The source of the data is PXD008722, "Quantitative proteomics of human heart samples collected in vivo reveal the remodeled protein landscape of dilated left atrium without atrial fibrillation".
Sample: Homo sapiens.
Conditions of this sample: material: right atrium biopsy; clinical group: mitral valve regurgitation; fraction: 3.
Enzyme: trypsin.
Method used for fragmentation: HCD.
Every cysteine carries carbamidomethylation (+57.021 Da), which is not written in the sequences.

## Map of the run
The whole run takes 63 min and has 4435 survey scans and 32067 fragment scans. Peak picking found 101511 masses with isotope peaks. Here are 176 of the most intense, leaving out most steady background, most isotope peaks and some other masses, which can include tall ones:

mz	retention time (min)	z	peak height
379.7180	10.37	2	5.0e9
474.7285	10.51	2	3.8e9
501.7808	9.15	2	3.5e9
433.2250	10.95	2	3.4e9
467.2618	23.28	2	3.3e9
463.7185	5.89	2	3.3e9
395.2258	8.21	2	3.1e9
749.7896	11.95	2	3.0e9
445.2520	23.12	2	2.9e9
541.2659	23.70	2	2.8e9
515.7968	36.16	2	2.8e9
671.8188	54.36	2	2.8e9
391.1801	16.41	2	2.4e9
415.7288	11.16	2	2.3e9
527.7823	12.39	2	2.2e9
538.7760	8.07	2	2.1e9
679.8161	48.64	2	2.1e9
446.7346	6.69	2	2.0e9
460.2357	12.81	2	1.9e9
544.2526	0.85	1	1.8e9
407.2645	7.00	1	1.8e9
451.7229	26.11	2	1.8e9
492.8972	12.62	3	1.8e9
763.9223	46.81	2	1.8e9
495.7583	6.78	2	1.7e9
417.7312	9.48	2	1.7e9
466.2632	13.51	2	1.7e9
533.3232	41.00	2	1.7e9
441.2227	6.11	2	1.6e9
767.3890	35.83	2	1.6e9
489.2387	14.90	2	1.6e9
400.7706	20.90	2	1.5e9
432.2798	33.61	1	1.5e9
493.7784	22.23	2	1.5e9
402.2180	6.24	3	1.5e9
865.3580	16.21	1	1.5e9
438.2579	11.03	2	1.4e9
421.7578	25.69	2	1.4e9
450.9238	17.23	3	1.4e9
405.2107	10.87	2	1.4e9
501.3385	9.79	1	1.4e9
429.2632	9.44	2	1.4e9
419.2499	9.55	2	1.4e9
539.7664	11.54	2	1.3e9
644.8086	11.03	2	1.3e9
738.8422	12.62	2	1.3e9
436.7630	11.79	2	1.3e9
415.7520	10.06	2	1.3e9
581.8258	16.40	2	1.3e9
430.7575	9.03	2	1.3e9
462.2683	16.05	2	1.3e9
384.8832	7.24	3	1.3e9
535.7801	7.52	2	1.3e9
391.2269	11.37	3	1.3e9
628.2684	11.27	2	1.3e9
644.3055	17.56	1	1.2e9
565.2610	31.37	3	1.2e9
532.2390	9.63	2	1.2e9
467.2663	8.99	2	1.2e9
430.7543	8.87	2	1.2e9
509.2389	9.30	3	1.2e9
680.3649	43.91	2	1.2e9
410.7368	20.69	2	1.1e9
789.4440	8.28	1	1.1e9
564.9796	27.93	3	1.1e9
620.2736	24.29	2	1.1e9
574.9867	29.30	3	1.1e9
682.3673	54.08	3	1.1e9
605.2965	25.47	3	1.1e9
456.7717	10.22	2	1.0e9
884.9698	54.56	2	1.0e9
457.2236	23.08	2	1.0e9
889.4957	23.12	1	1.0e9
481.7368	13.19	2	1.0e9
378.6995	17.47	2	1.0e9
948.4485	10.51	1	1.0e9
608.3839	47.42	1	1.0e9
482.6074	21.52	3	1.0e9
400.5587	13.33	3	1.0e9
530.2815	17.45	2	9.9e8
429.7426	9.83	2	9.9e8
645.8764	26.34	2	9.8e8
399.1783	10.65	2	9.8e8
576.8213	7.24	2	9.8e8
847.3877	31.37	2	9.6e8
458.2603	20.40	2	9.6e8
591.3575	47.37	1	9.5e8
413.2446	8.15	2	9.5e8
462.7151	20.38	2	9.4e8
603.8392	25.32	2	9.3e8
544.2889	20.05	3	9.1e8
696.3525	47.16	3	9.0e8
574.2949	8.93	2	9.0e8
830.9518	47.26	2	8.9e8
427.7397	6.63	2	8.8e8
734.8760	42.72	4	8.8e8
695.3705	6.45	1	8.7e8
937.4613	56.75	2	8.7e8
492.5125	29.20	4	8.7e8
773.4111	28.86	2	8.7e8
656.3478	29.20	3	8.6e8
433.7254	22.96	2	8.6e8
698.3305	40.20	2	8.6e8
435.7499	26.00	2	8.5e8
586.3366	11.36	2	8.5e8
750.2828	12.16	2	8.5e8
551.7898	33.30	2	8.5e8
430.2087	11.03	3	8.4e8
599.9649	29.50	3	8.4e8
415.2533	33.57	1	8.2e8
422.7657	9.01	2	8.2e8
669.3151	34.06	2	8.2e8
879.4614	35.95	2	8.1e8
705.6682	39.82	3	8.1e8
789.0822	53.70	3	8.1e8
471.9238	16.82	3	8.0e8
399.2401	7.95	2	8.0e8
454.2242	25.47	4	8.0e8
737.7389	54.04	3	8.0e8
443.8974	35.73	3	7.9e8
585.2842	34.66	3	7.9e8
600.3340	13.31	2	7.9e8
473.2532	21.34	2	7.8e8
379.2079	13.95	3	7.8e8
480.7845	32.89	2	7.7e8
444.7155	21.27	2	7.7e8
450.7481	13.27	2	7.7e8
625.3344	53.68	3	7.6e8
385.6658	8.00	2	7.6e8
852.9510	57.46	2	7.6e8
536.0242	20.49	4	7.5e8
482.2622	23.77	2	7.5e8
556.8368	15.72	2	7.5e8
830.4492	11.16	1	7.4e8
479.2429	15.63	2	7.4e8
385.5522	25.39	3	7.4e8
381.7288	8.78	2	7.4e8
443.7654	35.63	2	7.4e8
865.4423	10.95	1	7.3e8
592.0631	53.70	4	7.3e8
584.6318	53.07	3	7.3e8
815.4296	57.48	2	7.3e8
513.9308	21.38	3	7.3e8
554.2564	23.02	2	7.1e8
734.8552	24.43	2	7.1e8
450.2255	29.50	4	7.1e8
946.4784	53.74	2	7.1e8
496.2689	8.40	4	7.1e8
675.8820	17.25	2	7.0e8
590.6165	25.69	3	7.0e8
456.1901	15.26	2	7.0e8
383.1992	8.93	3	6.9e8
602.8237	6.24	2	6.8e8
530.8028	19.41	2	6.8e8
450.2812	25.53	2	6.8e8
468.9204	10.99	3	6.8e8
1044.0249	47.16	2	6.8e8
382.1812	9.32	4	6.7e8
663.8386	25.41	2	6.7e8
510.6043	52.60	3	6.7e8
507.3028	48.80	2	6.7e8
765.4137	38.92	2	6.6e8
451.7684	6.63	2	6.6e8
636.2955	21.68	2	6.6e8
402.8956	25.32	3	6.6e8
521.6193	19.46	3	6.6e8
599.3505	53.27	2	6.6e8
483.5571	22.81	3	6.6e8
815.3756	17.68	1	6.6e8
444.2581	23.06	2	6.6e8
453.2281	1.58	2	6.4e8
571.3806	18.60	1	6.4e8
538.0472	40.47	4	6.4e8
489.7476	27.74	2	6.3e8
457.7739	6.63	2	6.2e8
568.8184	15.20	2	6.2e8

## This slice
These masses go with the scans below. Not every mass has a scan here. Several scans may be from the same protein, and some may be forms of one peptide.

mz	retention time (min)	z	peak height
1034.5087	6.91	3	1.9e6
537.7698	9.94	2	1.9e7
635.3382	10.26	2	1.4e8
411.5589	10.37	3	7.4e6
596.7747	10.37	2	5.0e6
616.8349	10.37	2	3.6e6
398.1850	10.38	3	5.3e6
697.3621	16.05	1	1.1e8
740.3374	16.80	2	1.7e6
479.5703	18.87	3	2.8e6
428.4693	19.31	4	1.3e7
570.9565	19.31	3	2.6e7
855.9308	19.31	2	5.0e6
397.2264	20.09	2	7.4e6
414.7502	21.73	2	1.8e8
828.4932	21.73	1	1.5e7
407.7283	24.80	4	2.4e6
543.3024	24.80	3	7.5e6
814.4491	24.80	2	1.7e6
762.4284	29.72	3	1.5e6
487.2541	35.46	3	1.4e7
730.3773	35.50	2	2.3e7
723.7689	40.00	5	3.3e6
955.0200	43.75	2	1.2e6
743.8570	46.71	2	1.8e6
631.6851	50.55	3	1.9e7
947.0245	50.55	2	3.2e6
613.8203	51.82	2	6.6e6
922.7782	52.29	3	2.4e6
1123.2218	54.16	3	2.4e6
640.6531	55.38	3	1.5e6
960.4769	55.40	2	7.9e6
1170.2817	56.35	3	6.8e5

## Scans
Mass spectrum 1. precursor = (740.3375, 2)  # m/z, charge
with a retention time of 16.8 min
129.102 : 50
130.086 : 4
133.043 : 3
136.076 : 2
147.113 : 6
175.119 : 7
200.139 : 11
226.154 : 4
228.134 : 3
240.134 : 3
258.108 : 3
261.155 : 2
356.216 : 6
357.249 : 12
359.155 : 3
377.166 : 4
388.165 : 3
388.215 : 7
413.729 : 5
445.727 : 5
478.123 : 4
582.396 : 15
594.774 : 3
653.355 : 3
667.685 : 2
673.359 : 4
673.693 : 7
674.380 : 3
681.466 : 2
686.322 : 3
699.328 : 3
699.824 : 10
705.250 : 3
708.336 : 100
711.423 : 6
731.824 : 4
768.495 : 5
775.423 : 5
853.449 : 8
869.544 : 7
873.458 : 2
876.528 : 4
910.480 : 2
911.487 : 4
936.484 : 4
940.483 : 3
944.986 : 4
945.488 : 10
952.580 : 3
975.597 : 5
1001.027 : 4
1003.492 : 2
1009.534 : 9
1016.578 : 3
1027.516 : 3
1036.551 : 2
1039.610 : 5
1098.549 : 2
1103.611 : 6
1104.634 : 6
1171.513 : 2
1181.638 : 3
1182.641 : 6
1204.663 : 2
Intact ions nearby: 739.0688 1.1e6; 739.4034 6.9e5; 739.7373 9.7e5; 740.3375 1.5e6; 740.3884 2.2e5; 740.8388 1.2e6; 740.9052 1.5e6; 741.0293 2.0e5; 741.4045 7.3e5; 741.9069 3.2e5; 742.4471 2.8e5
Hits: {"NLCSDDTPM[Oxidation]VRR": "40%"}
From: Serine/threonine-protein phosphatase 2A 65 kDa regulatory subunit A alpha isoform (PPP2R1A, P30153), if the peptide is right
Assignments:
imm. C(cam): 133.043
y1: 175.119
a2: 200.139
b2: 228.134
y6-CH4SO++: 356.216
b3: 388.165
y6++: 388.215
y7-CH4SO++: 413.729
y7++: 445.727
y5: 674.380
b6: 705.250
prec-CH4SO++: 708.336
y6-CH4SO: 711.423
prec-NH3++: 731.824
y6: 775.423

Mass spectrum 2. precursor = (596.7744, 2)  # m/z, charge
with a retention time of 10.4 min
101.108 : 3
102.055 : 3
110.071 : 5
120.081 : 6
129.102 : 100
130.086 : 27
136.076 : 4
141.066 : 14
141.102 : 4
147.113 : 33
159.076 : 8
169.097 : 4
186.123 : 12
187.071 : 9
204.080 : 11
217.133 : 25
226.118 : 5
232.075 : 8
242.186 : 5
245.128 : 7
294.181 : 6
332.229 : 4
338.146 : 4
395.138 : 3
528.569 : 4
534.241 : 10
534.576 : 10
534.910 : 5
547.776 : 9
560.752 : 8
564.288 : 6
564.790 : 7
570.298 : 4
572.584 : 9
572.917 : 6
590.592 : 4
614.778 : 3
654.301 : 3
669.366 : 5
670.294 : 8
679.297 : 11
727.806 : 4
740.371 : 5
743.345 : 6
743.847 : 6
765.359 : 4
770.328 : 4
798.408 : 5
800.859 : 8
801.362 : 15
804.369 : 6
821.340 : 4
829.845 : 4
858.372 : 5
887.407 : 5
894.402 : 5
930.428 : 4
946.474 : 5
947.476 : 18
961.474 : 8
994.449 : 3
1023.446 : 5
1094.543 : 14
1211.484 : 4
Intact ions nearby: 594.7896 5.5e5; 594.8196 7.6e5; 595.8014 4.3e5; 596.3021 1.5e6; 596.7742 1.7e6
Hits: {"CAYEVSQAHK": "99%"}
From: Syntaxin-binding protein 3 (STXBP3, O00186)
Assignments:
imm. K: 101.108
imm. E: 102.055
imm. H: 110.071
y1-H2O: 129.102
y1-NH3: 130.086
imm. Y: 136.076
y1: 147.113
a2: 204.080
b2: 232.075
b3: 395.138
y5: 570.298
y6: 669.366
y7: 798.408
y8: 961.474

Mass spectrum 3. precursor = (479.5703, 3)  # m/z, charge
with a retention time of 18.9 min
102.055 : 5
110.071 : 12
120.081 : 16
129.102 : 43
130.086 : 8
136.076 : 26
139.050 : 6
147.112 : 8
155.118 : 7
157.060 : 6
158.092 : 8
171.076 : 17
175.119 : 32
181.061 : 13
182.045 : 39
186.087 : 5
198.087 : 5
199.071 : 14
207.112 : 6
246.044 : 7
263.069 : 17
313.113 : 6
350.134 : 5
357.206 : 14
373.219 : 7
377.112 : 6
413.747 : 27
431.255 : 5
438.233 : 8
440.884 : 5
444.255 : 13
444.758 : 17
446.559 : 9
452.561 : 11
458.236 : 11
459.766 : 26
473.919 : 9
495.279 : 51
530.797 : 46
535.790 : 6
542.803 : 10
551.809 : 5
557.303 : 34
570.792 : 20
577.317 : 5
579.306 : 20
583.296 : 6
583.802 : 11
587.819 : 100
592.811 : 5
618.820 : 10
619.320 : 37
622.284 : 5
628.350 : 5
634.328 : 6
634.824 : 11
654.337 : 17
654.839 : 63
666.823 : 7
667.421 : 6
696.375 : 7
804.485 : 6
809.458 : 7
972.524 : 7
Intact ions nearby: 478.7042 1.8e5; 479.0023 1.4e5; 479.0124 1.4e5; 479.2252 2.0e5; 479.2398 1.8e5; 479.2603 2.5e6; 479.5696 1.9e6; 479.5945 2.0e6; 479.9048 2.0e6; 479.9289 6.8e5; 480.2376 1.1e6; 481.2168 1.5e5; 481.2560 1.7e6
Hits: {"DM[Oxidation]NAYIRPSPTR": "99%"}
From: Methylmalonic aciduria type A protein, mitochondrial (MMAA, Q8IVH4)
Assignments:
imm. Y: 136.076
y1-NH3: 158.092
y1: 175.119
internal NA: 186.087
b2-CH4SO: 199.071
b2: 263.069
b3-CH4SO: 313.113
y6++: 357.206
y3: 373.219
b3: 377.112
y7++: 413.747
prec-CH4SO+++: 458.236
y8++: 495.279
y9++: 530.797
y5: 557.303
y10-NH3++: 579.306
y10++: 587.819
y6-NH3: 696.375
y7-NH3: 809.458
y8-NH3: 972.524

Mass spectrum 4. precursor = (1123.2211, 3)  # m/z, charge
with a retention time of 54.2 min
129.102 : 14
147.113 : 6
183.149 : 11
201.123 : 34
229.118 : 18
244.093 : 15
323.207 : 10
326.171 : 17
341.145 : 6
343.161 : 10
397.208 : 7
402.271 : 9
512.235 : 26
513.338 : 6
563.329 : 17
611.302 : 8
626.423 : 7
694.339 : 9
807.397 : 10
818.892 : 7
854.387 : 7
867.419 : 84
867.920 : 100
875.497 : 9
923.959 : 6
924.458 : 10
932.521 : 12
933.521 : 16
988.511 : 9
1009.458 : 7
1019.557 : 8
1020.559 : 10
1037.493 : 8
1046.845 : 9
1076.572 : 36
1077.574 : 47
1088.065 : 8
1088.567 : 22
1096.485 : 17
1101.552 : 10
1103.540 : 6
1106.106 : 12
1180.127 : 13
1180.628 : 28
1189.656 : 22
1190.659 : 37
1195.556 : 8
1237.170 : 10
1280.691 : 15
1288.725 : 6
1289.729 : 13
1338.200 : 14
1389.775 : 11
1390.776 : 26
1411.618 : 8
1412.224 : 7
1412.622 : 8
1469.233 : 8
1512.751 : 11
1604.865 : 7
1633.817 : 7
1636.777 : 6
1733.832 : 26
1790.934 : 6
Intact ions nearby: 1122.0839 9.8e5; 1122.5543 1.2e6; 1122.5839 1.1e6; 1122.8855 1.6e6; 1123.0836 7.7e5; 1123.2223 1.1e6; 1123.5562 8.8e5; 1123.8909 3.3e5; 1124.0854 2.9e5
Hits: {"DLNSDM[Oxidation]DSILASLKLPPKSEVSSDEDIQFR isolated at M+2": "90%"}
From: Trifunctional enzyme subunit alpha, mitochondrial (HADHA, P40939)
Assignments:
a2: 201.123
b2: 229.118
internal PPK: 323.207
b3: 343.161
y4: 563.329
y6: 807.397
y14++: 818.892
y15++: 867.419
y15++ iso1: 867.920
y16++: 923.959
y16++ iso1: 924.458
y8: 1009.458
y19++: 1088.065
y19++ iso1: 1088.567
y9: 1096.485
y21++: 1180.127
y21++ iso1: 1180.628
y10: 1195.556
y12: 1411.618
y12 iso1: 1412.622
y14: 1636.777
y15: 1733.832

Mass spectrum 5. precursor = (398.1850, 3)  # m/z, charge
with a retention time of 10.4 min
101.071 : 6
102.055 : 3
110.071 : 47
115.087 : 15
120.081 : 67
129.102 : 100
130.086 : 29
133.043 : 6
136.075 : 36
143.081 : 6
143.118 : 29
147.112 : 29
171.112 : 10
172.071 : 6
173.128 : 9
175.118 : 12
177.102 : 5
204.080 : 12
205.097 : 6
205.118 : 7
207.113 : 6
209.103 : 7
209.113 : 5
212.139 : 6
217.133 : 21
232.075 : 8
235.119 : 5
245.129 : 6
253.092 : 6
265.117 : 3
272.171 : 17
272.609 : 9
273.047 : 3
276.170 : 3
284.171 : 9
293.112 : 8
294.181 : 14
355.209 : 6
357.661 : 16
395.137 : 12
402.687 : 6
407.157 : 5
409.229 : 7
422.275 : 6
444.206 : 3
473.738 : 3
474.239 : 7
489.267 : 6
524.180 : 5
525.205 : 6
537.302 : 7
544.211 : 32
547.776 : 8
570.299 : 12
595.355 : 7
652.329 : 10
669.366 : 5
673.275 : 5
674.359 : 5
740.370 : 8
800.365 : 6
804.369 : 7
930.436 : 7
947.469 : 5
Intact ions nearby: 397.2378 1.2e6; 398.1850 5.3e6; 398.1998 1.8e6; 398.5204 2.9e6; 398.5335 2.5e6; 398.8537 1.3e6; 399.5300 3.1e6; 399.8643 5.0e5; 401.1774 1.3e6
Same neutral mass as scan 2, at another charge and at about the same time. Recurring here: that scan's b2, b3, y1, y5 and y6.
Hits: {"CAYEVSQAHK": "99%"}
From: Syntaxin-binding protein 3 (STXBP3, O00186)
Assignments:
imm. Q: 101.071
imm. E: 102.055
imm. H: 110.071
y1-H2O: 129.102
y1-NH3: 130.086
a1: 133.043
imm. Y: 136.075
y1: 147.112
a2: 204.080
b2: 232.075
y2: 284.171
y3: 355.209
b3: 395.137
internal EVSQ: 444.206
b4: 524.180
y5: 570.299
y6: 669.366

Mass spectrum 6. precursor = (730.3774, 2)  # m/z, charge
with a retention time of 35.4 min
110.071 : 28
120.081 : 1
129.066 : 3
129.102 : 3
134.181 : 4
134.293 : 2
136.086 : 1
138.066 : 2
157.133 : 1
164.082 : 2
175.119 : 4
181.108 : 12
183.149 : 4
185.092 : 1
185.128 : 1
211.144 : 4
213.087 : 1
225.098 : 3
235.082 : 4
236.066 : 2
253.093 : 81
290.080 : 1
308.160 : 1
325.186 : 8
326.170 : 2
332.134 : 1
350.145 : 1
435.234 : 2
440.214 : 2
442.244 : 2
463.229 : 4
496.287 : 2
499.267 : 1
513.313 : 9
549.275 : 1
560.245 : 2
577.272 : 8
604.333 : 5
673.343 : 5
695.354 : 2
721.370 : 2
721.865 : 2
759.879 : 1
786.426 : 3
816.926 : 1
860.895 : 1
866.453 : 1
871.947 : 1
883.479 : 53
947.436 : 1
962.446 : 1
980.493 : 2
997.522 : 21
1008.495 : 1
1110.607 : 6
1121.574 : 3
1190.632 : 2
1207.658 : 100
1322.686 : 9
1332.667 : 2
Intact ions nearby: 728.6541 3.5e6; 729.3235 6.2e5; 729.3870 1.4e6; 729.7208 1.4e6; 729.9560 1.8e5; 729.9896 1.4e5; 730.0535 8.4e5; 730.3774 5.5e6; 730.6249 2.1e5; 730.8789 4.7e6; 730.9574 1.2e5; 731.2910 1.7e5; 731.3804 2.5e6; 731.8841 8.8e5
Hits: {"HDPLNPLCPGAIR": "99%"}
From: Galactose-1-phosphate uridylyltransferase (GALT, P07902)
Assignments:
imm. H: 110.071
internal GA: 129.066
internal AI-CO: 157.133
y1: 175.119
internal PL-CO: 183.149
internal DP-CO: 185.092
internal AI: 185.128
internal PL: 211.144
internal DP: 213.087
a2: 225.098
b2-H2O: 235.082
b2: 253.093
internal PLN: 325.186
internal DPL: 326.170
b3-H2O: 332.134
b3: 350.145
a4: 435.234
internal DPLN: 440.214
y8++: 442.244
b4: 463.229
y5-NH3: 496.287
y9++: 499.267
y5: 513.313
a5: 549.275
b5-NH3: 560.245
b5: 577.272
y11++: 604.333
y6: 673.343
internal PLNPLC: 695.354
prec-H2O++: 721.370
prec-NH3++: 721.865
y7: 786.426
y8-NH3: 866.453
y8: 883.479
b8: 947.436
y9-NH3: 980.493
y9: 997.522
y10: 1110.607
y11-NH3: 1190.632
y11: 1207.658
y12: 1322.686

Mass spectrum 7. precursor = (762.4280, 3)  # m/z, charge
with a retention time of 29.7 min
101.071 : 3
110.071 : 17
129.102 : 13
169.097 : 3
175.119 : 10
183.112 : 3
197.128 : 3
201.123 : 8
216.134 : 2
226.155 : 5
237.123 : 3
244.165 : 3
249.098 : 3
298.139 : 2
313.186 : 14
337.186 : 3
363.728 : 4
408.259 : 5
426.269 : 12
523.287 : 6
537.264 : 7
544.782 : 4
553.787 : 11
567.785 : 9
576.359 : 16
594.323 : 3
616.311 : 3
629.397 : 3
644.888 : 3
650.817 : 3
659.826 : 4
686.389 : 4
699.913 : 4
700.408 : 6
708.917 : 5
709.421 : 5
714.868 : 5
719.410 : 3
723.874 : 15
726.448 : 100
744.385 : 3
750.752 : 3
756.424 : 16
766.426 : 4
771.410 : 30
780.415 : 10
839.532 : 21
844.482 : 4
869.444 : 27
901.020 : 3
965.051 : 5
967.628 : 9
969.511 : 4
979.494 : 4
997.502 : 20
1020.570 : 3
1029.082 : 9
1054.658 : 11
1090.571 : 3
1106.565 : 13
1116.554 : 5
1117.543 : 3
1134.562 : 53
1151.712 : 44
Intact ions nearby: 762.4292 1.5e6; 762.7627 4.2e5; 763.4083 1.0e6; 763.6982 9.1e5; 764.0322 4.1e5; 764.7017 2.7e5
Hits: {"EVQQIRDQHPSKIPVIIER": "99%"}
From: Microtubule-associated protein 1 light chain 3 alpha (MAP1LC3A, Q9H492)
Assignments:
imm. Q: 101.071
imm. H: 110.071
y1: 175.119
internal PV: 197.128
a2: 201.123
internal SK: 216.134
internal PSK: 313.186
y6++: 363.728
internal PSKI: 426.269
b9++: 567.785
y10++: 576.359
b10++: 616.311
y5: 629.397
y11++: 644.888
b11-H2O++: 650.817
b11++: 659.826
y17+++: 686.389
y12-H2O++: 699.913
y12-NH3++: 700.408
y12++: 708.917
y6-NH3: 709.421
b12-H2O++: 714.868
y18+++: 719.410
b12++: 723.874
y6: 726.448
prec-H2O+++: 756.424
y13++: 766.426
b13-H2O++: 771.410
b13++: 780.415
y7: 839.532
y14++: 844.482
b7: 869.444
y15++: 901.020
y16++: 965.051
y8: 967.628
a8: 969.511
b8-H2O: 979.494
b8: 997.502
y17-NH3++: 1020.570
y17++: 1029.082
y9: 1054.658
a9: 1106.565
b9-H2O: 1116.554
b9-NH3: 1117.543
b9: 1134.562
y10: 1151.712

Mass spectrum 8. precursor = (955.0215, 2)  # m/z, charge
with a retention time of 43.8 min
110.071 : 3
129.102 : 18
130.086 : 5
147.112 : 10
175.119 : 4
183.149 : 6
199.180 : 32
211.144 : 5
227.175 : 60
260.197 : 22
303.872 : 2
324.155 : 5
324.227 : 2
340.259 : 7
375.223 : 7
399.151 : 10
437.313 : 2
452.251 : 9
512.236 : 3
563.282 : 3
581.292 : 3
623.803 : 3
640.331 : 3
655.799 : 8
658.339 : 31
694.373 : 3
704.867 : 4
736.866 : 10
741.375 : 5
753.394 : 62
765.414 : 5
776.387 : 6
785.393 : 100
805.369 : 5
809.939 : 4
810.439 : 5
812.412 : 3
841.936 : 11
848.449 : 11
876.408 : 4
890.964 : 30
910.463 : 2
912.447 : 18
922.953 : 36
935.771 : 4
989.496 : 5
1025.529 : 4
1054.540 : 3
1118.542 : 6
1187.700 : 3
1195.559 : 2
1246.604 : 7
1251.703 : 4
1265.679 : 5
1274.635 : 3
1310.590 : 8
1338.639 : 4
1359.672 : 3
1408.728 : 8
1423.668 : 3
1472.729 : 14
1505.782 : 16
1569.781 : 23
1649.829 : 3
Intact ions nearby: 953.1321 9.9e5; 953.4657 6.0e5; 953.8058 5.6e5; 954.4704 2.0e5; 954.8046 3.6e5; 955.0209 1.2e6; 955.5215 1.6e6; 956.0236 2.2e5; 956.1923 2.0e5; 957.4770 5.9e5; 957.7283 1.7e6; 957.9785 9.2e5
Hits: {"IILPPEKELAM[Oxidation]PGEDLK": "99%"}
From: Elongation factor Tu, mitochondrial (TUFM, P49411)
Assignments:
y1-H2O: 129.102
y1-NH3: 130.086
y1: 147.112
internal LP-CO: 183.149
a2: 199.180
internal LP: 211.144
b2: 227.175
y2: 260.197
internal PPE: 324.155
internal ILP: 324.227
b3: 340.259
y3: 375.223
internal PGED: 399.151
b4: 437.313
internal PPEK: 452.251
internal PGEDL: 512.236
internal PPEKE: 581.292
y6-H2O: 640.331
y6: 658.339
internal PPEKEL: 694.373
y13-CH4SO++: 704.867
y13++: 736.866
y7-CH4SO: 741.375
y14-CH4SO++: 753.394
y14-H2O++: 776.387
y14++: 785.393
y7: 805.369
y15-CH4SO++: 809.939
y15-CH4SO++ iso1: 810.439
y8-CH4SO: 812.412
y15++: 841.936
y8: 876.408
y9: 989.496
y10-CH4SO: 1054.540
y10: 1118.542
b11-CH4SO: 1187.700
b11: 1251.703
y13-CH4SO: 1408.728
y13: 1472.729
y14-CH4SO: 1505.782
y14: 1569.781
b15: 1649.829

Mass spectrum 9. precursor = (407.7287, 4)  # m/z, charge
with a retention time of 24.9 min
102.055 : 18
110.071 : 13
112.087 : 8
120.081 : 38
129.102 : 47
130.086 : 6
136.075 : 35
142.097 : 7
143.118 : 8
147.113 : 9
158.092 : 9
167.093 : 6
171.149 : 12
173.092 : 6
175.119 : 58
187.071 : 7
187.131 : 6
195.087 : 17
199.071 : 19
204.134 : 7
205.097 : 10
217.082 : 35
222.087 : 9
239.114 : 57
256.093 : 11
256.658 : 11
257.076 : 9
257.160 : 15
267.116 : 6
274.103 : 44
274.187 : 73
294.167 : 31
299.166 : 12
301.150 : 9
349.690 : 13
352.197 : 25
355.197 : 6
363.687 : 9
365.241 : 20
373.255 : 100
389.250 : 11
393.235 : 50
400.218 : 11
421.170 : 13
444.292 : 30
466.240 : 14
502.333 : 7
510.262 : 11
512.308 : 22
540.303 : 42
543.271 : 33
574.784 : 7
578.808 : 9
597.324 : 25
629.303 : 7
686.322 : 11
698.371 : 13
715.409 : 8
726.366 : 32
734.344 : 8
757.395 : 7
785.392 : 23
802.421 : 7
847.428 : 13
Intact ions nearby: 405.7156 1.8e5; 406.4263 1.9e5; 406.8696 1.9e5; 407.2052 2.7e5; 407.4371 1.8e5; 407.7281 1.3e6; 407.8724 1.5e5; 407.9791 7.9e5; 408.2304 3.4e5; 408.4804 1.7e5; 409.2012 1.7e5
Hits: {"THINYGVKGDVAVVR": "99%"}
From: Trifunctional enzyme subunit alpha, mitochondrial (HADHA, P40939)
Assignments:
imm. H: 110.071
imm. R-NH3: 112.087
imm. Y: 136.075
y1-NH3: 158.092
y1: 175.119
y3++: 187.131
b2: 239.114
y2-NH3: 257.160
y2: 274.187
internal KGD: 301.150
b3: 352.197
y3: 373.255
internal VKGD: 400.218
y4: 444.292
b4: 466.240
b10++: 543.271
b5: 629.303
b6: 686.322
y7: 715.409
a7: 757.395
b7: 785.392

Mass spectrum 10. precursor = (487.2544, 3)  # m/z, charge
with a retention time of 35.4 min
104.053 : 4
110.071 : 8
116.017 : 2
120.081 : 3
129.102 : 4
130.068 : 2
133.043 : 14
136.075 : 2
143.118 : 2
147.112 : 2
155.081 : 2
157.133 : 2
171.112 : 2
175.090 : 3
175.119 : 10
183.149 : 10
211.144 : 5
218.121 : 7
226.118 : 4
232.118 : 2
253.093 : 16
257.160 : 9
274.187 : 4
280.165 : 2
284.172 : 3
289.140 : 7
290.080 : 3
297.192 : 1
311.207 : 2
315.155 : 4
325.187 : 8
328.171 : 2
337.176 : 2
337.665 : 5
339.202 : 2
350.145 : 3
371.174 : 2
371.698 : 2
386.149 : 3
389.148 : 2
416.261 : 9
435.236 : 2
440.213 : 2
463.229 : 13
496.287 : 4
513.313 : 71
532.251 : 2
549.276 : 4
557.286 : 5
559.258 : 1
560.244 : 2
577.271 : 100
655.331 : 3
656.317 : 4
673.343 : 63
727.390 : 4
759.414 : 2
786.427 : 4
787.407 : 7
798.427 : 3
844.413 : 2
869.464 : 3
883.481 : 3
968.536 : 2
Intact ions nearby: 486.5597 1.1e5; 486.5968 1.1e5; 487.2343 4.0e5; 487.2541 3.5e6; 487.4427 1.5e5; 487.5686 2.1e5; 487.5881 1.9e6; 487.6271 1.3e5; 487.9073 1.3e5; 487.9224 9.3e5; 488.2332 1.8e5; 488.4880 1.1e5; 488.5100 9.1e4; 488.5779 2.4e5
The same neutral mass as scan 6, at another charge and at about the same time. The peaks in common include that scan's b3, b4, b5, y1, y5, y6, y7 and y8.
Hits: {"HDPLNPLCPGAIR": "99%"}
From: Galactose-1-phosphate uridylyltransferase (GALT, P07902)
Assignments:
imm. H: 110.071
imm. C(cam): 133.043
internal PG: 155.081
y1: 175.119
internal PL-CO: 183.149
internal PL: 211.144
internal PGA: 226.118
b4++: 232.118
b2: 253.093
y5++: 257.160
b5++: 289.140
internal PLN: 325.187
y6++: 337.176
b6++: 337.665
internal PGAI: 339.202
b3: 350.145
internal PLC: 371.174
internal CPGA: 386.149
y4: 416.261
a4: 435.236
internal DPLN: 440.213
b4: 463.229
y5-NH3: 496.287
y5: 513.313
a5: 549.276
b5-H2O: 559.258
b5-NH3: 560.244
b5: 577.271
b6-H2O: 656.317
y6: 673.343
a7: 759.414
y7: 786.427
b7: 787.407
y8: 883.481

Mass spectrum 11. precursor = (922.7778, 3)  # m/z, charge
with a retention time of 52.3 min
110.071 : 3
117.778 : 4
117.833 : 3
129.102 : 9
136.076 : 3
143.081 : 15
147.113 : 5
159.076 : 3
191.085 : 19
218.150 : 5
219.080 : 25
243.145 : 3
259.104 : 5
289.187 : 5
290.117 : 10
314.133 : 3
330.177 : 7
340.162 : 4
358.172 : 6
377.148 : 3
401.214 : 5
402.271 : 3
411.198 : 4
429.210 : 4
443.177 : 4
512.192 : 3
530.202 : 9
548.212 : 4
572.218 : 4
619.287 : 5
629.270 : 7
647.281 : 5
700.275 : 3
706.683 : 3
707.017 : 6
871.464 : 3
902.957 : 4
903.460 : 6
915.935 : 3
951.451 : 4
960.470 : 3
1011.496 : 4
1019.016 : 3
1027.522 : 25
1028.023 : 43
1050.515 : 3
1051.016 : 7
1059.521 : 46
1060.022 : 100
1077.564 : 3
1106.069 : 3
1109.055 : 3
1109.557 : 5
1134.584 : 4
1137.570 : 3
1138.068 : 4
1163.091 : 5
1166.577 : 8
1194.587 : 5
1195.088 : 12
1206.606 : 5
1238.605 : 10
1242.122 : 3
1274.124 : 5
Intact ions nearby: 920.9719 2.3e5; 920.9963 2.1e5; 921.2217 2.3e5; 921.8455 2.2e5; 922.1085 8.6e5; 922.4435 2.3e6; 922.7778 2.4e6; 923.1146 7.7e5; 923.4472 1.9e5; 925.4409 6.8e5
Hits: {"SMASGGGVPTDEEQATGLEREIM[Oxidation]LAAK isolated at M+2": "90%"}
From: Cytochrome c oxidase subunit 5B, mitochondrial (COX5B, P10606)
Assignments:
y1-H2O: 129.102
y1: 147.113
a2: 191.085
y2: 218.150
b2: 219.080
internal SGGG: 259.104
y3: 289.187
b3: 290.117
internal PTD: 314.133
internal QATG: 358.172
b4: 377.148
y4: 402.271
internal PTDE: 443.177
b7-H2O: 530.202
b7: 548.212
internal PTDEE: 572.218
a8: 619.287
b8-H2O: 629.270
b8: 647.281
internal PTDEEQ: 700.275
y16++: 902.957
y16++ iso1: 903.460
y17++: 960.470
y19-CH4SO++: 1027.522
y19-CH4SO++ iso1: 1028.023
y19-H2O++: 1050.515
y19-NH3++: 1051.016
y19++: 1059.521
y19++ iso1: 1060.022
y20++: 1109.055
y20++ iso1: 1109.557
y21++: 1137.570
y21++ iso1: 1138.068
y23++: 1194.587
y23++ iso1: 1195.088

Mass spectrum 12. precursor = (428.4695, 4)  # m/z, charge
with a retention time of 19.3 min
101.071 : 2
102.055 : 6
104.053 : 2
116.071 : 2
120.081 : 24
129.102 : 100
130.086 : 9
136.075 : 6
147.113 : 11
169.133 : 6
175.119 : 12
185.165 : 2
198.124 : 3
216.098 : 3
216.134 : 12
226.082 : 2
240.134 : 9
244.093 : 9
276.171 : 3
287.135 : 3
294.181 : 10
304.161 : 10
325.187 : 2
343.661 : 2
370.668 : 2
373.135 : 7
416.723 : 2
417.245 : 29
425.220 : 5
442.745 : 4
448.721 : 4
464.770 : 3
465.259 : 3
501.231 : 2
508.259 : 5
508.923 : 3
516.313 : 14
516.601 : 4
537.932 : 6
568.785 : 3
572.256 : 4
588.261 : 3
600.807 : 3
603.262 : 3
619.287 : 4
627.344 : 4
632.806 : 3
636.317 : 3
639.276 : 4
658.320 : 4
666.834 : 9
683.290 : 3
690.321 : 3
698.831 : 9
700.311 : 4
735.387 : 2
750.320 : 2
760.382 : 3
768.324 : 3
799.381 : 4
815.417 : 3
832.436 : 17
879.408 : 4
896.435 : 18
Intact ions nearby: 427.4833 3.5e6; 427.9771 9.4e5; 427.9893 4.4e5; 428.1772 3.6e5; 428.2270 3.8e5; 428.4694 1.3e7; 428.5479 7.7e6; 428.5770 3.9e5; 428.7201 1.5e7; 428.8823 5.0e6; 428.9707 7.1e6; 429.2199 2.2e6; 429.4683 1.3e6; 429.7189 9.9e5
Hits: {"VSKNEEKPVQM[Oxidation]MFK": "90%", "VSKNEEKPVQMM[Oxidation]FK": "10%"}
The peaks do not settle the modification site.
From: Serpin B6 (SERPINB6, P35237)
Assignments for the leading candidate:
imm. Q: 101.071
imm. E: 102.055
imm. M: 104.053
imm. F: 120.081
y1-H2O: 129.102
y1-NH3: 130.086
y1: 147.113
y2-H2O: 276.171
y2: 294.181
internal PVQ: 325.187
internal NEE: 373.135
y7-CH4SO++: 416.723
y3: 425.220
y7++: 448.721
internal KNEE: 501.231
y4-CH4SO: 508.259
y12+++: 508.923
y13+++: 537.932
y4: 572.256
internal PVQM[Oxidation]M: 603.262
y10-H2O++: 632.806
y5-CH4SO: 636.317
y11-CH4SO++: 666.834
y5-NH3: 683.290
y11-NH3++: 690.321
y11++: 698.831
y5: 700.311
y6-CH4SO: 735.387
y6: 799.381
b7: 815.417
y7-CH4SO: 832.436
y7-NH3: 879.408
y7: 896.435

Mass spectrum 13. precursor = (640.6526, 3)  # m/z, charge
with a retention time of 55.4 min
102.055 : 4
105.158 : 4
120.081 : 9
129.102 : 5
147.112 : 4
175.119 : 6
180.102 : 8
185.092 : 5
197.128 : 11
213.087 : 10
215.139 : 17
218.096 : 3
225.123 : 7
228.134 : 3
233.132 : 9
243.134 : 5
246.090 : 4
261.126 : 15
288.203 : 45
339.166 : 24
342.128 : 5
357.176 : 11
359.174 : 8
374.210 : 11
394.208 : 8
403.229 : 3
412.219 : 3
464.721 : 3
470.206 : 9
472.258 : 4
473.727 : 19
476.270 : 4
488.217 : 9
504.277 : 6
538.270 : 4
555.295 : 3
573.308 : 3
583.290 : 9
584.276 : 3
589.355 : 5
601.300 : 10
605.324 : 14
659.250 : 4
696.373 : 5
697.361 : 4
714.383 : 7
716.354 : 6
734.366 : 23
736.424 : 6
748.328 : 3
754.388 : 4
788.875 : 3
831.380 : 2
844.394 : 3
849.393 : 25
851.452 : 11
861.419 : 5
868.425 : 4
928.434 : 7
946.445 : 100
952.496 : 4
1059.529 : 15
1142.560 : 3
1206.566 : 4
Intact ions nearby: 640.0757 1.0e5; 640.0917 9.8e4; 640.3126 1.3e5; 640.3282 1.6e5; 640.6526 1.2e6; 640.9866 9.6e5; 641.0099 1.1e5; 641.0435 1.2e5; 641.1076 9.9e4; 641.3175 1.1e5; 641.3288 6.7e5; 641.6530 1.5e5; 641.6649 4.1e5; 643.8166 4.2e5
Hits: {"ELNMIIM[Oxidation]LPDETTDLR": "99%"}
From: Serpin B6 (SERPINB6, P35237)
Assignments:
a1: 102.055
y1: 175.119
internal PD-CO: 185.092
internal PD: 213.087
a2: 215.139
internal NM-CO: 218.096
b2-H2O: 225.123
internal LN: 228.134
internal IM[Oxidation]-CO: 233.132
b2: 243.134
internal NM: 246.090
internal IM[Oxidation]: 261.126
y2: 288.203
b3-H2O: 339.166
internal PDE: 342.128
b3: 357.176
y6-NH3++: 359.174
internal IIM[Oxidation]: 374.210
y3: 403.229
y8-H2O++: 464.721
b4-H2O: 470.206
internal LNMI: 472.258
y8++: 473.727
b4: 488.217
y4: 504.277
a5: 573.308
b5-H2O: 583.290
b5-NH3: 584.276
b5: 601.300
y5: 605.324
internal PDETTD: 659.250
b6-H2O: 696.373
b6-NH3: 697.361
b6: 714.383
y6-H2O: 716.354
y6: 734.366
y7-H2O: 831.380
b7-NH3: 844.394
y7: 849.393
b7: 861.419
y8-H2O: 928.434
y8: 946.445
y9: 1059.529
y10-CH4SO: 1142.560
y10: 1206.566

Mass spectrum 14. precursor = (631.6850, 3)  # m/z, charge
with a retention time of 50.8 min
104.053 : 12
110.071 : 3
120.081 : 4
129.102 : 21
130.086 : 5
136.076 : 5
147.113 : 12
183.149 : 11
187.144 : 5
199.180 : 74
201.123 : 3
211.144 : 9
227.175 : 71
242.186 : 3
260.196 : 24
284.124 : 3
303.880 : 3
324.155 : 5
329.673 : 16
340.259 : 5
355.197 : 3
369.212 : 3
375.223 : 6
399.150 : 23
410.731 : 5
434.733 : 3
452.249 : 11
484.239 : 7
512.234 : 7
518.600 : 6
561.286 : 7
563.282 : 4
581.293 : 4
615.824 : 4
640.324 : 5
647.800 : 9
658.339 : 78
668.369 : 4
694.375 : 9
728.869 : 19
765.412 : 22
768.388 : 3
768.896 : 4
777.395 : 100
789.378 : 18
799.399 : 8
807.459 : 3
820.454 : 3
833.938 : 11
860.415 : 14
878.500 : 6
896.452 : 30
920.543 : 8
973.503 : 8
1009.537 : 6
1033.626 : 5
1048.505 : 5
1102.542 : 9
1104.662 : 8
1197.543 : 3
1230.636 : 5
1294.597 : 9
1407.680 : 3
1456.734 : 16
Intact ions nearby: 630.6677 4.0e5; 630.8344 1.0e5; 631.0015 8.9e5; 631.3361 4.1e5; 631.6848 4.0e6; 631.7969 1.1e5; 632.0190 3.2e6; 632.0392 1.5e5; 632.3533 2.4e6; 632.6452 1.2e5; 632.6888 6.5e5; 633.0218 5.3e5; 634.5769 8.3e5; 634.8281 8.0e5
Against scan 8, the neutral mass is about 16.00 Da lighter. Recurring here: that scan's b2, b3, y1, y2, y3 and y6. Moved by the same mass: that scan's y7 to 789.378, y8 to 860.415, y9 to 973.503, y10 to 1102.542, y13 to 1456.734.
Hits: {"IILPPEKELAMPGEDLK": "99%"}
From: Elongation factor Tu, mitochondrial (TUFM, P49411)
Assignments:
imm. M: 104.053
y1-H2O: 129.102
y1-NH3: 130.086
y1: 147.113
internal LP-CO: 183.149
a2: 199.180
internal LP: 211.144
b2: 227.175
y2-H2O: 242.186
y2: 260.196
internal PGE: 284.124
internal PPE: 324.155
y6++: 329.673
b3: 340.259
internal PEK: 355.197
y3: 375.223
internal PGED: 399.150
internal PPEK: 452.249
internal PEKE: 484.239
internal PGEDL: 512.234
y14+++: 518.600
y5: 561.286
internal PPEKE: 581.293
y11++: 615.824
y6-H2O: 640.324
y6: 658.339
internal PPEKEL: 694.375
y13++: 728.869
y14-H2O++: 768.388
y14-H2O++ iso1: 768.896
y14++: 777.395
y7: 789.378
y15++: 833.938
y8: 860.415
b8: 920.543
y9: 973.503
b9: 1033.626
y10: 1102.542
b10: 1104.662
y11: 1230.636
y13: 1456.734

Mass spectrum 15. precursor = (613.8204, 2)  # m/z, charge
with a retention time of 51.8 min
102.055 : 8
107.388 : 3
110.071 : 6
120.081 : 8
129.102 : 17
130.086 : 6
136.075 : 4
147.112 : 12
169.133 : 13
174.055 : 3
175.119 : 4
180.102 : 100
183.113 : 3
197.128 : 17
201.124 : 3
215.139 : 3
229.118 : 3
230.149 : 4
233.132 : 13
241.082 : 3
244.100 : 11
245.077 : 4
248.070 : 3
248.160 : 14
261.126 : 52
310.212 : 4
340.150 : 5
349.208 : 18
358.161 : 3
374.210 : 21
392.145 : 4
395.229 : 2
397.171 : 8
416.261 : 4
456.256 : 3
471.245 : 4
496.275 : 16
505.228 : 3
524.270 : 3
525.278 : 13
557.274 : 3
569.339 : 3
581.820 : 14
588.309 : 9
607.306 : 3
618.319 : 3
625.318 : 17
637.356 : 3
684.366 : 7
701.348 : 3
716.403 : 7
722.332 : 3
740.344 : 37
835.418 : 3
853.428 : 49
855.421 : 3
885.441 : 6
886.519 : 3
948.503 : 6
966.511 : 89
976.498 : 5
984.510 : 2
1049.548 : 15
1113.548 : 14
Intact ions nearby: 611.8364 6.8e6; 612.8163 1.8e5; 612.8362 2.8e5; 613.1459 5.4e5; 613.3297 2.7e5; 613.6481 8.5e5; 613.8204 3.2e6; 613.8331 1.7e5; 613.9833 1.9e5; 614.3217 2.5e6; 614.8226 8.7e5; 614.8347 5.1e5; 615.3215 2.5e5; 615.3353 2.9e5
Hits: {"IM[Oxidation]LLDEFTTK": "99%"}
From: Syntaxin-binding protein 3 (STXBP3, O00186)
Assignments:
imm. E: 102.055
imm. F: 120.081
y1-H2O: 129.102
y1-NH3: 130.086
y1: 147.112
b2-CH4SO: 197.128
internal LD-CO: 201.124
internal LD: 229.118
y2-H2O: 230.149
a2: 233.132
internal DE: 245.077
y2: 248.160
b2: 261.126
b3-CH4SO: 310.212
internal LDE-H2O: 340.150
y3: 349.208
internal LDE: 358.161
b3: 374.210
internal DEF: 392.145
internal LLDE: 471.245
y4: 496.275
internal LDEF: 505.228
y9-CH4SO++: 525.278
y9++: 557.274
prec-CH4SO++: 581.820
y5-H2O: 607.306
y5: 625.318
y6-H2O: 722.332
y6: 740.344
y7-H2O: 835.418
y7: 853.428
y8-H2O: 948.503
y8: 966.511
y9-CH4SO: 1049.548
y9: 1113.548

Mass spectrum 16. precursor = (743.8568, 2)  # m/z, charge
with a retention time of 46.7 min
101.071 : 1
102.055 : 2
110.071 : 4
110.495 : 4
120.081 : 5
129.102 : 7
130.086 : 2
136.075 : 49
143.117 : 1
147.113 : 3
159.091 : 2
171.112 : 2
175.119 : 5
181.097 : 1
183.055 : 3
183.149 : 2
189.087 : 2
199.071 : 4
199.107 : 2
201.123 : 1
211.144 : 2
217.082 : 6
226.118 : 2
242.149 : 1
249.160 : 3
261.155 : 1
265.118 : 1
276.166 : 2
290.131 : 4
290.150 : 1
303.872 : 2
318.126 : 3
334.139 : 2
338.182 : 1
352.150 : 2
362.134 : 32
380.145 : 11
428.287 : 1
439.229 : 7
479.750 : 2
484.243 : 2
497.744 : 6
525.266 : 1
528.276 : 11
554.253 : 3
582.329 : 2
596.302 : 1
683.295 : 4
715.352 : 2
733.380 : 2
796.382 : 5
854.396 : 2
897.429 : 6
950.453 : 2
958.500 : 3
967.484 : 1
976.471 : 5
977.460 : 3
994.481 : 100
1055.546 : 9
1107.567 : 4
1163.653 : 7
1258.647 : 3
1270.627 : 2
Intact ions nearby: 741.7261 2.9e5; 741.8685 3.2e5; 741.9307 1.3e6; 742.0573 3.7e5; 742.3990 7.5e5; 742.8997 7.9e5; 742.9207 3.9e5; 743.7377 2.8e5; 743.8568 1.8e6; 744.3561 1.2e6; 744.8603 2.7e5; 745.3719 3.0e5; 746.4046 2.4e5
Hits: {"DTYIPTIEDTYR": "99%"}
From: GTP-binding protein Di-Ras1 (DIRAS1, O95057)
Assignments:
imm. E: 102.055
imm. Y: 136.075
internal PT-CO: 171.112
y1: 175.119
internal PT-H2O: 181.097
internal IP-CO: 183.149
a2: 189.087
b2-H2O: 199.071
internal PT: 199.107
internal IP: 211.144
b2: 217.082
internal TY: 265.118
y2: 338.182
a3: 352.150
b3-H2O: 362.134
b3: 380.145
y3: 439.229
y8++: 497.744
y4: 554.253
y5: 683.295
y6: 796.382
y7: 897.429
y8-H2O: 976.471
y8-NH3: 977.460
y8: 994.481
y9: 1107.567
y10: 1270.627

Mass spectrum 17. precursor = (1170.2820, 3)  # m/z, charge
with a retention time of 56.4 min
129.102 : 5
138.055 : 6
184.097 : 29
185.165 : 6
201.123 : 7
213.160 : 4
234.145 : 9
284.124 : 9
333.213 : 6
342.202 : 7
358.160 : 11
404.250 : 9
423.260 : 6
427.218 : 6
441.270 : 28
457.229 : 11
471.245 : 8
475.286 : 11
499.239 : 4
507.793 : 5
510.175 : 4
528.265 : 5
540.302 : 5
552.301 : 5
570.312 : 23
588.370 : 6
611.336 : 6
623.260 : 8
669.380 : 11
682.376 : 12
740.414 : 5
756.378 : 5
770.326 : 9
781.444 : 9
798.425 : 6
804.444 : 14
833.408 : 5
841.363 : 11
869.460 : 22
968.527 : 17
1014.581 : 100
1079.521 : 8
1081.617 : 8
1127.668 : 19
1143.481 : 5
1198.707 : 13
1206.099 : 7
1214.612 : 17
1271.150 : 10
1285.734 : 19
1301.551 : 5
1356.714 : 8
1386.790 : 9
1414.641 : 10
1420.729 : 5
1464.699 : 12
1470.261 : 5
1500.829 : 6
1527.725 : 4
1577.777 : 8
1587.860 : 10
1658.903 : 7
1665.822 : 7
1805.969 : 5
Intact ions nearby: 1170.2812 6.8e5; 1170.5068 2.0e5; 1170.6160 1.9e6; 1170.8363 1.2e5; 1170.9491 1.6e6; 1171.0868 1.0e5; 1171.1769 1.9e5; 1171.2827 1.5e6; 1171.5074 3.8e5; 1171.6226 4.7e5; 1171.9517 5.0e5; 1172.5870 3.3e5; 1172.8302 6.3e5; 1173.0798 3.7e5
Hits: {"VLK[Succinyl]EVEAVIPDHCIFASNTSALPISEIAAVSK": "90%"}
From: Trifunctional enzyme subunit alpha, mitochondrial (HADHA, P40939)
Assignments:
y1-H2O: 129.102
a2: 185.165
internal IS: 201.123
b2: 213.160
y2: 234.145
y3: 333.213
internal LK[Succinyl]: 342.202
internal K[Succinyl]E: 358.160
y4: 404.250
b3-H2O: 423.260
internal PISE: 427.218
b3: 441.270
internal K[Succinyl]EV: 457.229
internal LK[Succinyl]E: 471.245
y5: 475.286
y10++: 507.793
internal PDHC: 510.175
internal PISEI: 540.302
b4-H2O: 552.301
b4: 570.312
y6: 588.370
internal PISEIA: 611.336
internal PDHCI: 623.260
b5: 669.380
internal PDHCIF: 770.326
b6: 798.425
y8: 804.444
b7: 869.460
b8: 968.527
y10: 1014.581
b9: 1081.617
y11: 1127.668
y12: 1198.707
y23-NH3++: 1206.099
y23++: 1214.612
y24++: 1271.150
y13: 1285.734
y14: 1386.790
y27++: 1420.729
y28++: 1470.261
y15: 1500.829
y16: 1587.860
y17: 1658.903
y18: 1805.969

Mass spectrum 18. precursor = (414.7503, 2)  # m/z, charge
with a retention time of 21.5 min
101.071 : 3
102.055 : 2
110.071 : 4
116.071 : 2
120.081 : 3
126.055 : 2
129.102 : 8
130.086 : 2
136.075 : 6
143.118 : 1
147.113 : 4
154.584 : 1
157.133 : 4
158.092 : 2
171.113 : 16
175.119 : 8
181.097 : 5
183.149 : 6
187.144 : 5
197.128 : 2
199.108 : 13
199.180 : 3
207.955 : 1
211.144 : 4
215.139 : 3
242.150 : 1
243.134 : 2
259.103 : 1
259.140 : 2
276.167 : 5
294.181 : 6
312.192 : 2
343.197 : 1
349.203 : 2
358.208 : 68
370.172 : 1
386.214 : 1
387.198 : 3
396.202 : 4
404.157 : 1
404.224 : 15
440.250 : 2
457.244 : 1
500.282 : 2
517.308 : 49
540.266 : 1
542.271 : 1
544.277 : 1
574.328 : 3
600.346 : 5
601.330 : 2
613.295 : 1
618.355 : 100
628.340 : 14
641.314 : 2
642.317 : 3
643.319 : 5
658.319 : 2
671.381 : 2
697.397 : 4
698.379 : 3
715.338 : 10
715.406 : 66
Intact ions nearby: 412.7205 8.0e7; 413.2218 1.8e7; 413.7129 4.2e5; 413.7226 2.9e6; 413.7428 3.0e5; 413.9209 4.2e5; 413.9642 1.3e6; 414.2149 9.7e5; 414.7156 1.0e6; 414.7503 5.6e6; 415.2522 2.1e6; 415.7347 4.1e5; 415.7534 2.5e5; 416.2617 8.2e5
Hits: {"IPTLQTR": "99%"}
From: Troponin I, slow skeletal muscle (TNNI1, P19237)
Assignments:
imm. Q: 101.071
y1-NH3: 158.092
internal PT-CO: 171.113
y1: 175.119
internal PT-H2O: 181.097
a2: 183.149
internal TL-CO: 187.144
internal TL-H2O: 197.128
internal PT: 199.108
b2: 211.144
internal TL: 215.139
internal LQ: 242.150
y2-NH3: 259.140
y2: 276.167
b3-H2O: 294.181
b3: 312.192
internal TLQ: 343.197
y6-H2O++: 349.203
y6++: 358.208
y3-H2O: 386.214
y3-NH3: 387.198
y3: 404.224
internal PTLQ: 440.250
y4-NH3: 500.282
y4: 517.308
y5-H2O: 600.346
y5-NH3: 601.330
y5: 618.355
y6-H2O: 697.397
y6-NH3: 698.379
y6: 715.406

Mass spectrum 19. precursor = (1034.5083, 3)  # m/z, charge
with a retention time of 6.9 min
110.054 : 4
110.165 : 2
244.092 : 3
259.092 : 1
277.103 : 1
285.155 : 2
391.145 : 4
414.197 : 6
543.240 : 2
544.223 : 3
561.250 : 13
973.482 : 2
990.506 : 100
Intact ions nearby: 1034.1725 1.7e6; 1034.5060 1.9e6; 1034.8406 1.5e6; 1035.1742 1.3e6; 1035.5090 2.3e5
Hits: no reliable match

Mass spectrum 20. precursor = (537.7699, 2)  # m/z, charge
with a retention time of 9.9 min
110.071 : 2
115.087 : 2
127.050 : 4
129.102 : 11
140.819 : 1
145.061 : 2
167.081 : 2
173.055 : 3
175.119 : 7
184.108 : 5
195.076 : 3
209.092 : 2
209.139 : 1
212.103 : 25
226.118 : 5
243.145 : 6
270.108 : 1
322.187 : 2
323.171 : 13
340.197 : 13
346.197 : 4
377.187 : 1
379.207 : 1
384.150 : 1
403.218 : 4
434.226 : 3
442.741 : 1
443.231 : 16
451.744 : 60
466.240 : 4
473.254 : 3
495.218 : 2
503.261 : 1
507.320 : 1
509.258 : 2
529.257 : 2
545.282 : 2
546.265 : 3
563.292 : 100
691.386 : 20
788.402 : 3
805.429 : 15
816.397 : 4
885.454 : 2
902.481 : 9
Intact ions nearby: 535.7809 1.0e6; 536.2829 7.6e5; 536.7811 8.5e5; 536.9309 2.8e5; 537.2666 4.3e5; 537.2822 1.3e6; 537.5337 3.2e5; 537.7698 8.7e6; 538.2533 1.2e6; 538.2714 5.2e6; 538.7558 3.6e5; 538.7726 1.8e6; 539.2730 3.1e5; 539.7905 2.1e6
Hits: {"GDPNKPSGFR": "99%"}
From: PDZ and LIM domain protein 1 (PDLIM1, O00151)
Assignments:
a2: 145.061
b2: 173.055
y1: 175.119
internal PN-CO: 184.108
internal PN: 212.103
internal NK: 243.145
b3: 270.108
y2: 322.187
internal PNK: 340.197
y6++: 346.197
y3: 379.207
b4: 384.150
y7++: 403.218
y8-H2O++: 442.741
y8-NH3++: 443.231
y8++: 451.744
y4: 466.240
b5-NH3: 495.218
y9++: 509.258
prec-NH3++: 529.257
y5-H2O: 545.282
y5-NH3: 546.265
y5: 563.292
y6: 691.386
y7-NH3: 788.402
y7: 805.429
y8-NH3: 885.454
y8: 902.481

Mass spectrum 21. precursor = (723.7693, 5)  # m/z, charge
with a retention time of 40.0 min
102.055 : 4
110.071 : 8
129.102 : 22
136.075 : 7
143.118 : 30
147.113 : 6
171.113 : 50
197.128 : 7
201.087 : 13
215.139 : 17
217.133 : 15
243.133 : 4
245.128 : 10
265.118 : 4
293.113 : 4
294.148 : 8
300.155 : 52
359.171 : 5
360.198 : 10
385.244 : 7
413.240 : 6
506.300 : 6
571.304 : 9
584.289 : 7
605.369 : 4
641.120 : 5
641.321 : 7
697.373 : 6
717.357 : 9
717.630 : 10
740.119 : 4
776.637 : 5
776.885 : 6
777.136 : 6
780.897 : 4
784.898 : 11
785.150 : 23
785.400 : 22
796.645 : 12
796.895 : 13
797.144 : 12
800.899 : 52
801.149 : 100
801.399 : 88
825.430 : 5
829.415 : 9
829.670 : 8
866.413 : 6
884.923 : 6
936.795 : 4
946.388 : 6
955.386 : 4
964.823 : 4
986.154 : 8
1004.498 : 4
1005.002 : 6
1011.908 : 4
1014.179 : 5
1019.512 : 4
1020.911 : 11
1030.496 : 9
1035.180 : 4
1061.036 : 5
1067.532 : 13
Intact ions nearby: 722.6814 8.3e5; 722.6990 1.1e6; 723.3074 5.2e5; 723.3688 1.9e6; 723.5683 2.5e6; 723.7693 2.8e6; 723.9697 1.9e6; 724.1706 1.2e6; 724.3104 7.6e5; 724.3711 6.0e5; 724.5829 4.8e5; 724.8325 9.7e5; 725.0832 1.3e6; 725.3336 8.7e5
Hits: {"VAEIPFNSTNKYQLSIHEREDSPQSHVLVM[Oxidation]K isolated at M+2": "90%"}
From: Sodium/potassium-transporting ATPase subunit alpha-2 (ATP1A2, P50993)
Assignments:
imm. E: 102.055
imm. H: 110.071
y1-H2O: 129.102
imm. Y: 136.075
a2: 143.118
y1: 147.113
b2: 171.113
y2: 294.148
b3: 300.155
internal PFN: 359.171
a4: 385.244
b4: 413.240
y4: 506.300
y10++: 571.304
y5: 605.369
y25+++: 986.154
y17++: 1004.498
y17++ iso1: 1005.002
y26+++: 1035.180
y18++: 1061.036
y27+++: 1067.532

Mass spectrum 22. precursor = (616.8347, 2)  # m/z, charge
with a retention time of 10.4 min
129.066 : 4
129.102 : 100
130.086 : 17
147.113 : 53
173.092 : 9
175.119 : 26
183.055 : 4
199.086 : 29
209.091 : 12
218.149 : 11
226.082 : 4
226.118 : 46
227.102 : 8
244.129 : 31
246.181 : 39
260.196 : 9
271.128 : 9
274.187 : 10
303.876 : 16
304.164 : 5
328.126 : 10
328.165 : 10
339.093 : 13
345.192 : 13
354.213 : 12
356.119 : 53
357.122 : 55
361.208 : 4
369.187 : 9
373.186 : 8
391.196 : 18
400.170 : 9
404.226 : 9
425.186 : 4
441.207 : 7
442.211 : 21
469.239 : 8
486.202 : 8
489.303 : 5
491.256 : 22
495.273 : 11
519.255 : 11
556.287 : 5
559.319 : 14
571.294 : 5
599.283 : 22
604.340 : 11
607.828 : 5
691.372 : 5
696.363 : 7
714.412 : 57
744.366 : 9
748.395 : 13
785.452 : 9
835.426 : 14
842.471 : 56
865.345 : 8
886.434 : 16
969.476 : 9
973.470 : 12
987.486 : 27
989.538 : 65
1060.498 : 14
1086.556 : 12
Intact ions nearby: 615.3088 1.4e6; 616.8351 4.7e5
Hits: {"N[Deamidated]KFGAPQKDVK": "99%"}
From: Trifunctional enzyme subunit alpha, mitochondrial (HADHA, P40939)
Assignments:
internal GA: 129.066
y1-H2O: 129.102
y1-NH3: 130.086
y1: 147.113
b2-H2O: 226.118
b2-NH3: 227.102
b2: 244.129
y2: 246.181
internal PQK: 354.213
y3: 361.208
b3-H2O: 373.186
b3: 391.196
internal KFGA: 404.226
internal PQKD: 469.239
y4: 489.303
y9++: 495.273
b5: 519.255
y10++: 559.319
b6-NH3: 599.283
prec-H2O++: 607.828
y6: 714.412
b7: 744.366
y7: 785.452
y8: 842.471
b9-H2O: 969.476
b9: 987.486
y9: 989.538
b10: 1086.556

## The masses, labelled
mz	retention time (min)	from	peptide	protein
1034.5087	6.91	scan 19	unlabelled	-
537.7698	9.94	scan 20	GDPNKPSGFR	PDLIM1
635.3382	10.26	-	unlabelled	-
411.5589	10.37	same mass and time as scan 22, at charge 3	N[Deamidated]KFGAPQKDVK	HADHA
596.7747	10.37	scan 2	CAYEVSQAHK	STXBP3
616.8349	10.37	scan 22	N[Deamidated]KFGAPQKDVK	HADHA
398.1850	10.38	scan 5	CAYEVSQAHK	STXBP3
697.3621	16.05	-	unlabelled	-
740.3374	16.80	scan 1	NLCSDDTPM[Oxidation]VRR (only a guess)	PPP2R1A, if the peptide is right
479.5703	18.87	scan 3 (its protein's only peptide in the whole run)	DM[Oxidation]NAYIRPSPTR	MMAA (rests on one peptide)
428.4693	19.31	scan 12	VSKNEEKPVQM[Oxidation]MFK (site uncertain)	SERPINB6
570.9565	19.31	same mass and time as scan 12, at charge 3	VSKNEEKPVQM[Oxidation]MFK (site uncertain)	SERPINB6
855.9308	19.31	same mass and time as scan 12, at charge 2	VSKNEEKPVQM[Oxidation]MFK (site uncertain)	SERPINB6
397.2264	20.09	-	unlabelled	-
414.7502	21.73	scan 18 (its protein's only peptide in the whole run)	IPTLQTR	TNNI1 (rests on one peptide)
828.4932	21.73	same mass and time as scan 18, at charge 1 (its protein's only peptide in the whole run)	IPTLQTR	TNNI1 (rests on one peptide)
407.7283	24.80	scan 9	THINYGVKGDVAVVR	HADHA
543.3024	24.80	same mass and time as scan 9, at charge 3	THINYGVKGDVAVVR	HADHA
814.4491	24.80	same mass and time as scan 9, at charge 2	THINYGVKGDVAVVR	HADHA
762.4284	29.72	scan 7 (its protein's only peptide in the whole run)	EVQQIRDQHPSKIPVIIER	MAP1LC3A (rests on one peptide)
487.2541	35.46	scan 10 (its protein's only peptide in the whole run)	HDPLNPLCPGAIR	GALT (rests on one peptide)
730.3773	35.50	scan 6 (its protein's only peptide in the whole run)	HDPLNPLCPGAIR	GALT (rests on one peptide)
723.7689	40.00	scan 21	VAEIPFNSTNKYQLSIHEREDSPQSHVLVM[Oxidation]K isolated at M+2	ATP1A2
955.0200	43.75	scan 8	IILPPEKELAM[Oxidation]PGEDLK	TUFM
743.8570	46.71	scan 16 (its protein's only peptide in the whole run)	DTYIPTIEDTYR	DIRAS1 (rests on one peptide)
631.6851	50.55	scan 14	IILPPEKELAMPGEDLK	TUFM
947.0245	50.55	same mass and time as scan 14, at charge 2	IILPPEKELAMPGEDLK	TUFM
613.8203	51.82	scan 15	IM[Oxidation]LLDEFTTK	STXBP3
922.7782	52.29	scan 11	SMASGGGVPTDEEQATGLEREIM[Oxidation]LAAK isolated at M+2	COX5B
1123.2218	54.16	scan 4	DLNSDM[Oxidation]DSILASLKLPPKSEVSSDEDIQFR isolated at M+2	HADHA
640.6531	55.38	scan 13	ELNMIIM[Oxidation]LPDETTDLR	SERPINB6
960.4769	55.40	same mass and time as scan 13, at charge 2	ELNMIIM[Oxidation]LPDETTDLR	SERPINB6
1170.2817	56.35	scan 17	VLK[Succinyl]EVEAVIPDHCIFASNTSALPISEIAAVSK	HADHA

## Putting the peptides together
- Scans 2, 5 and 15: 2 peptides of Syntaxin-binding protein 3 (STXBP3, O00186). These scans cover residues 34-43 and 546-555 of its 592 residues.
- Scans 4, 9, 17 and 22: 4 peptides of Trifunctional enzyme subunit alpha, mitochondrial (HADHA, P40939). These scans cover residues 39-53, 352-362, 458-489 and 647-676 of its 763 residues.
- Scans 12 and 13: 2 peptides of Serpin B6 (SERPINB6, P35237). These scans cover residues 189-202 and 227-242 of its 376 residues.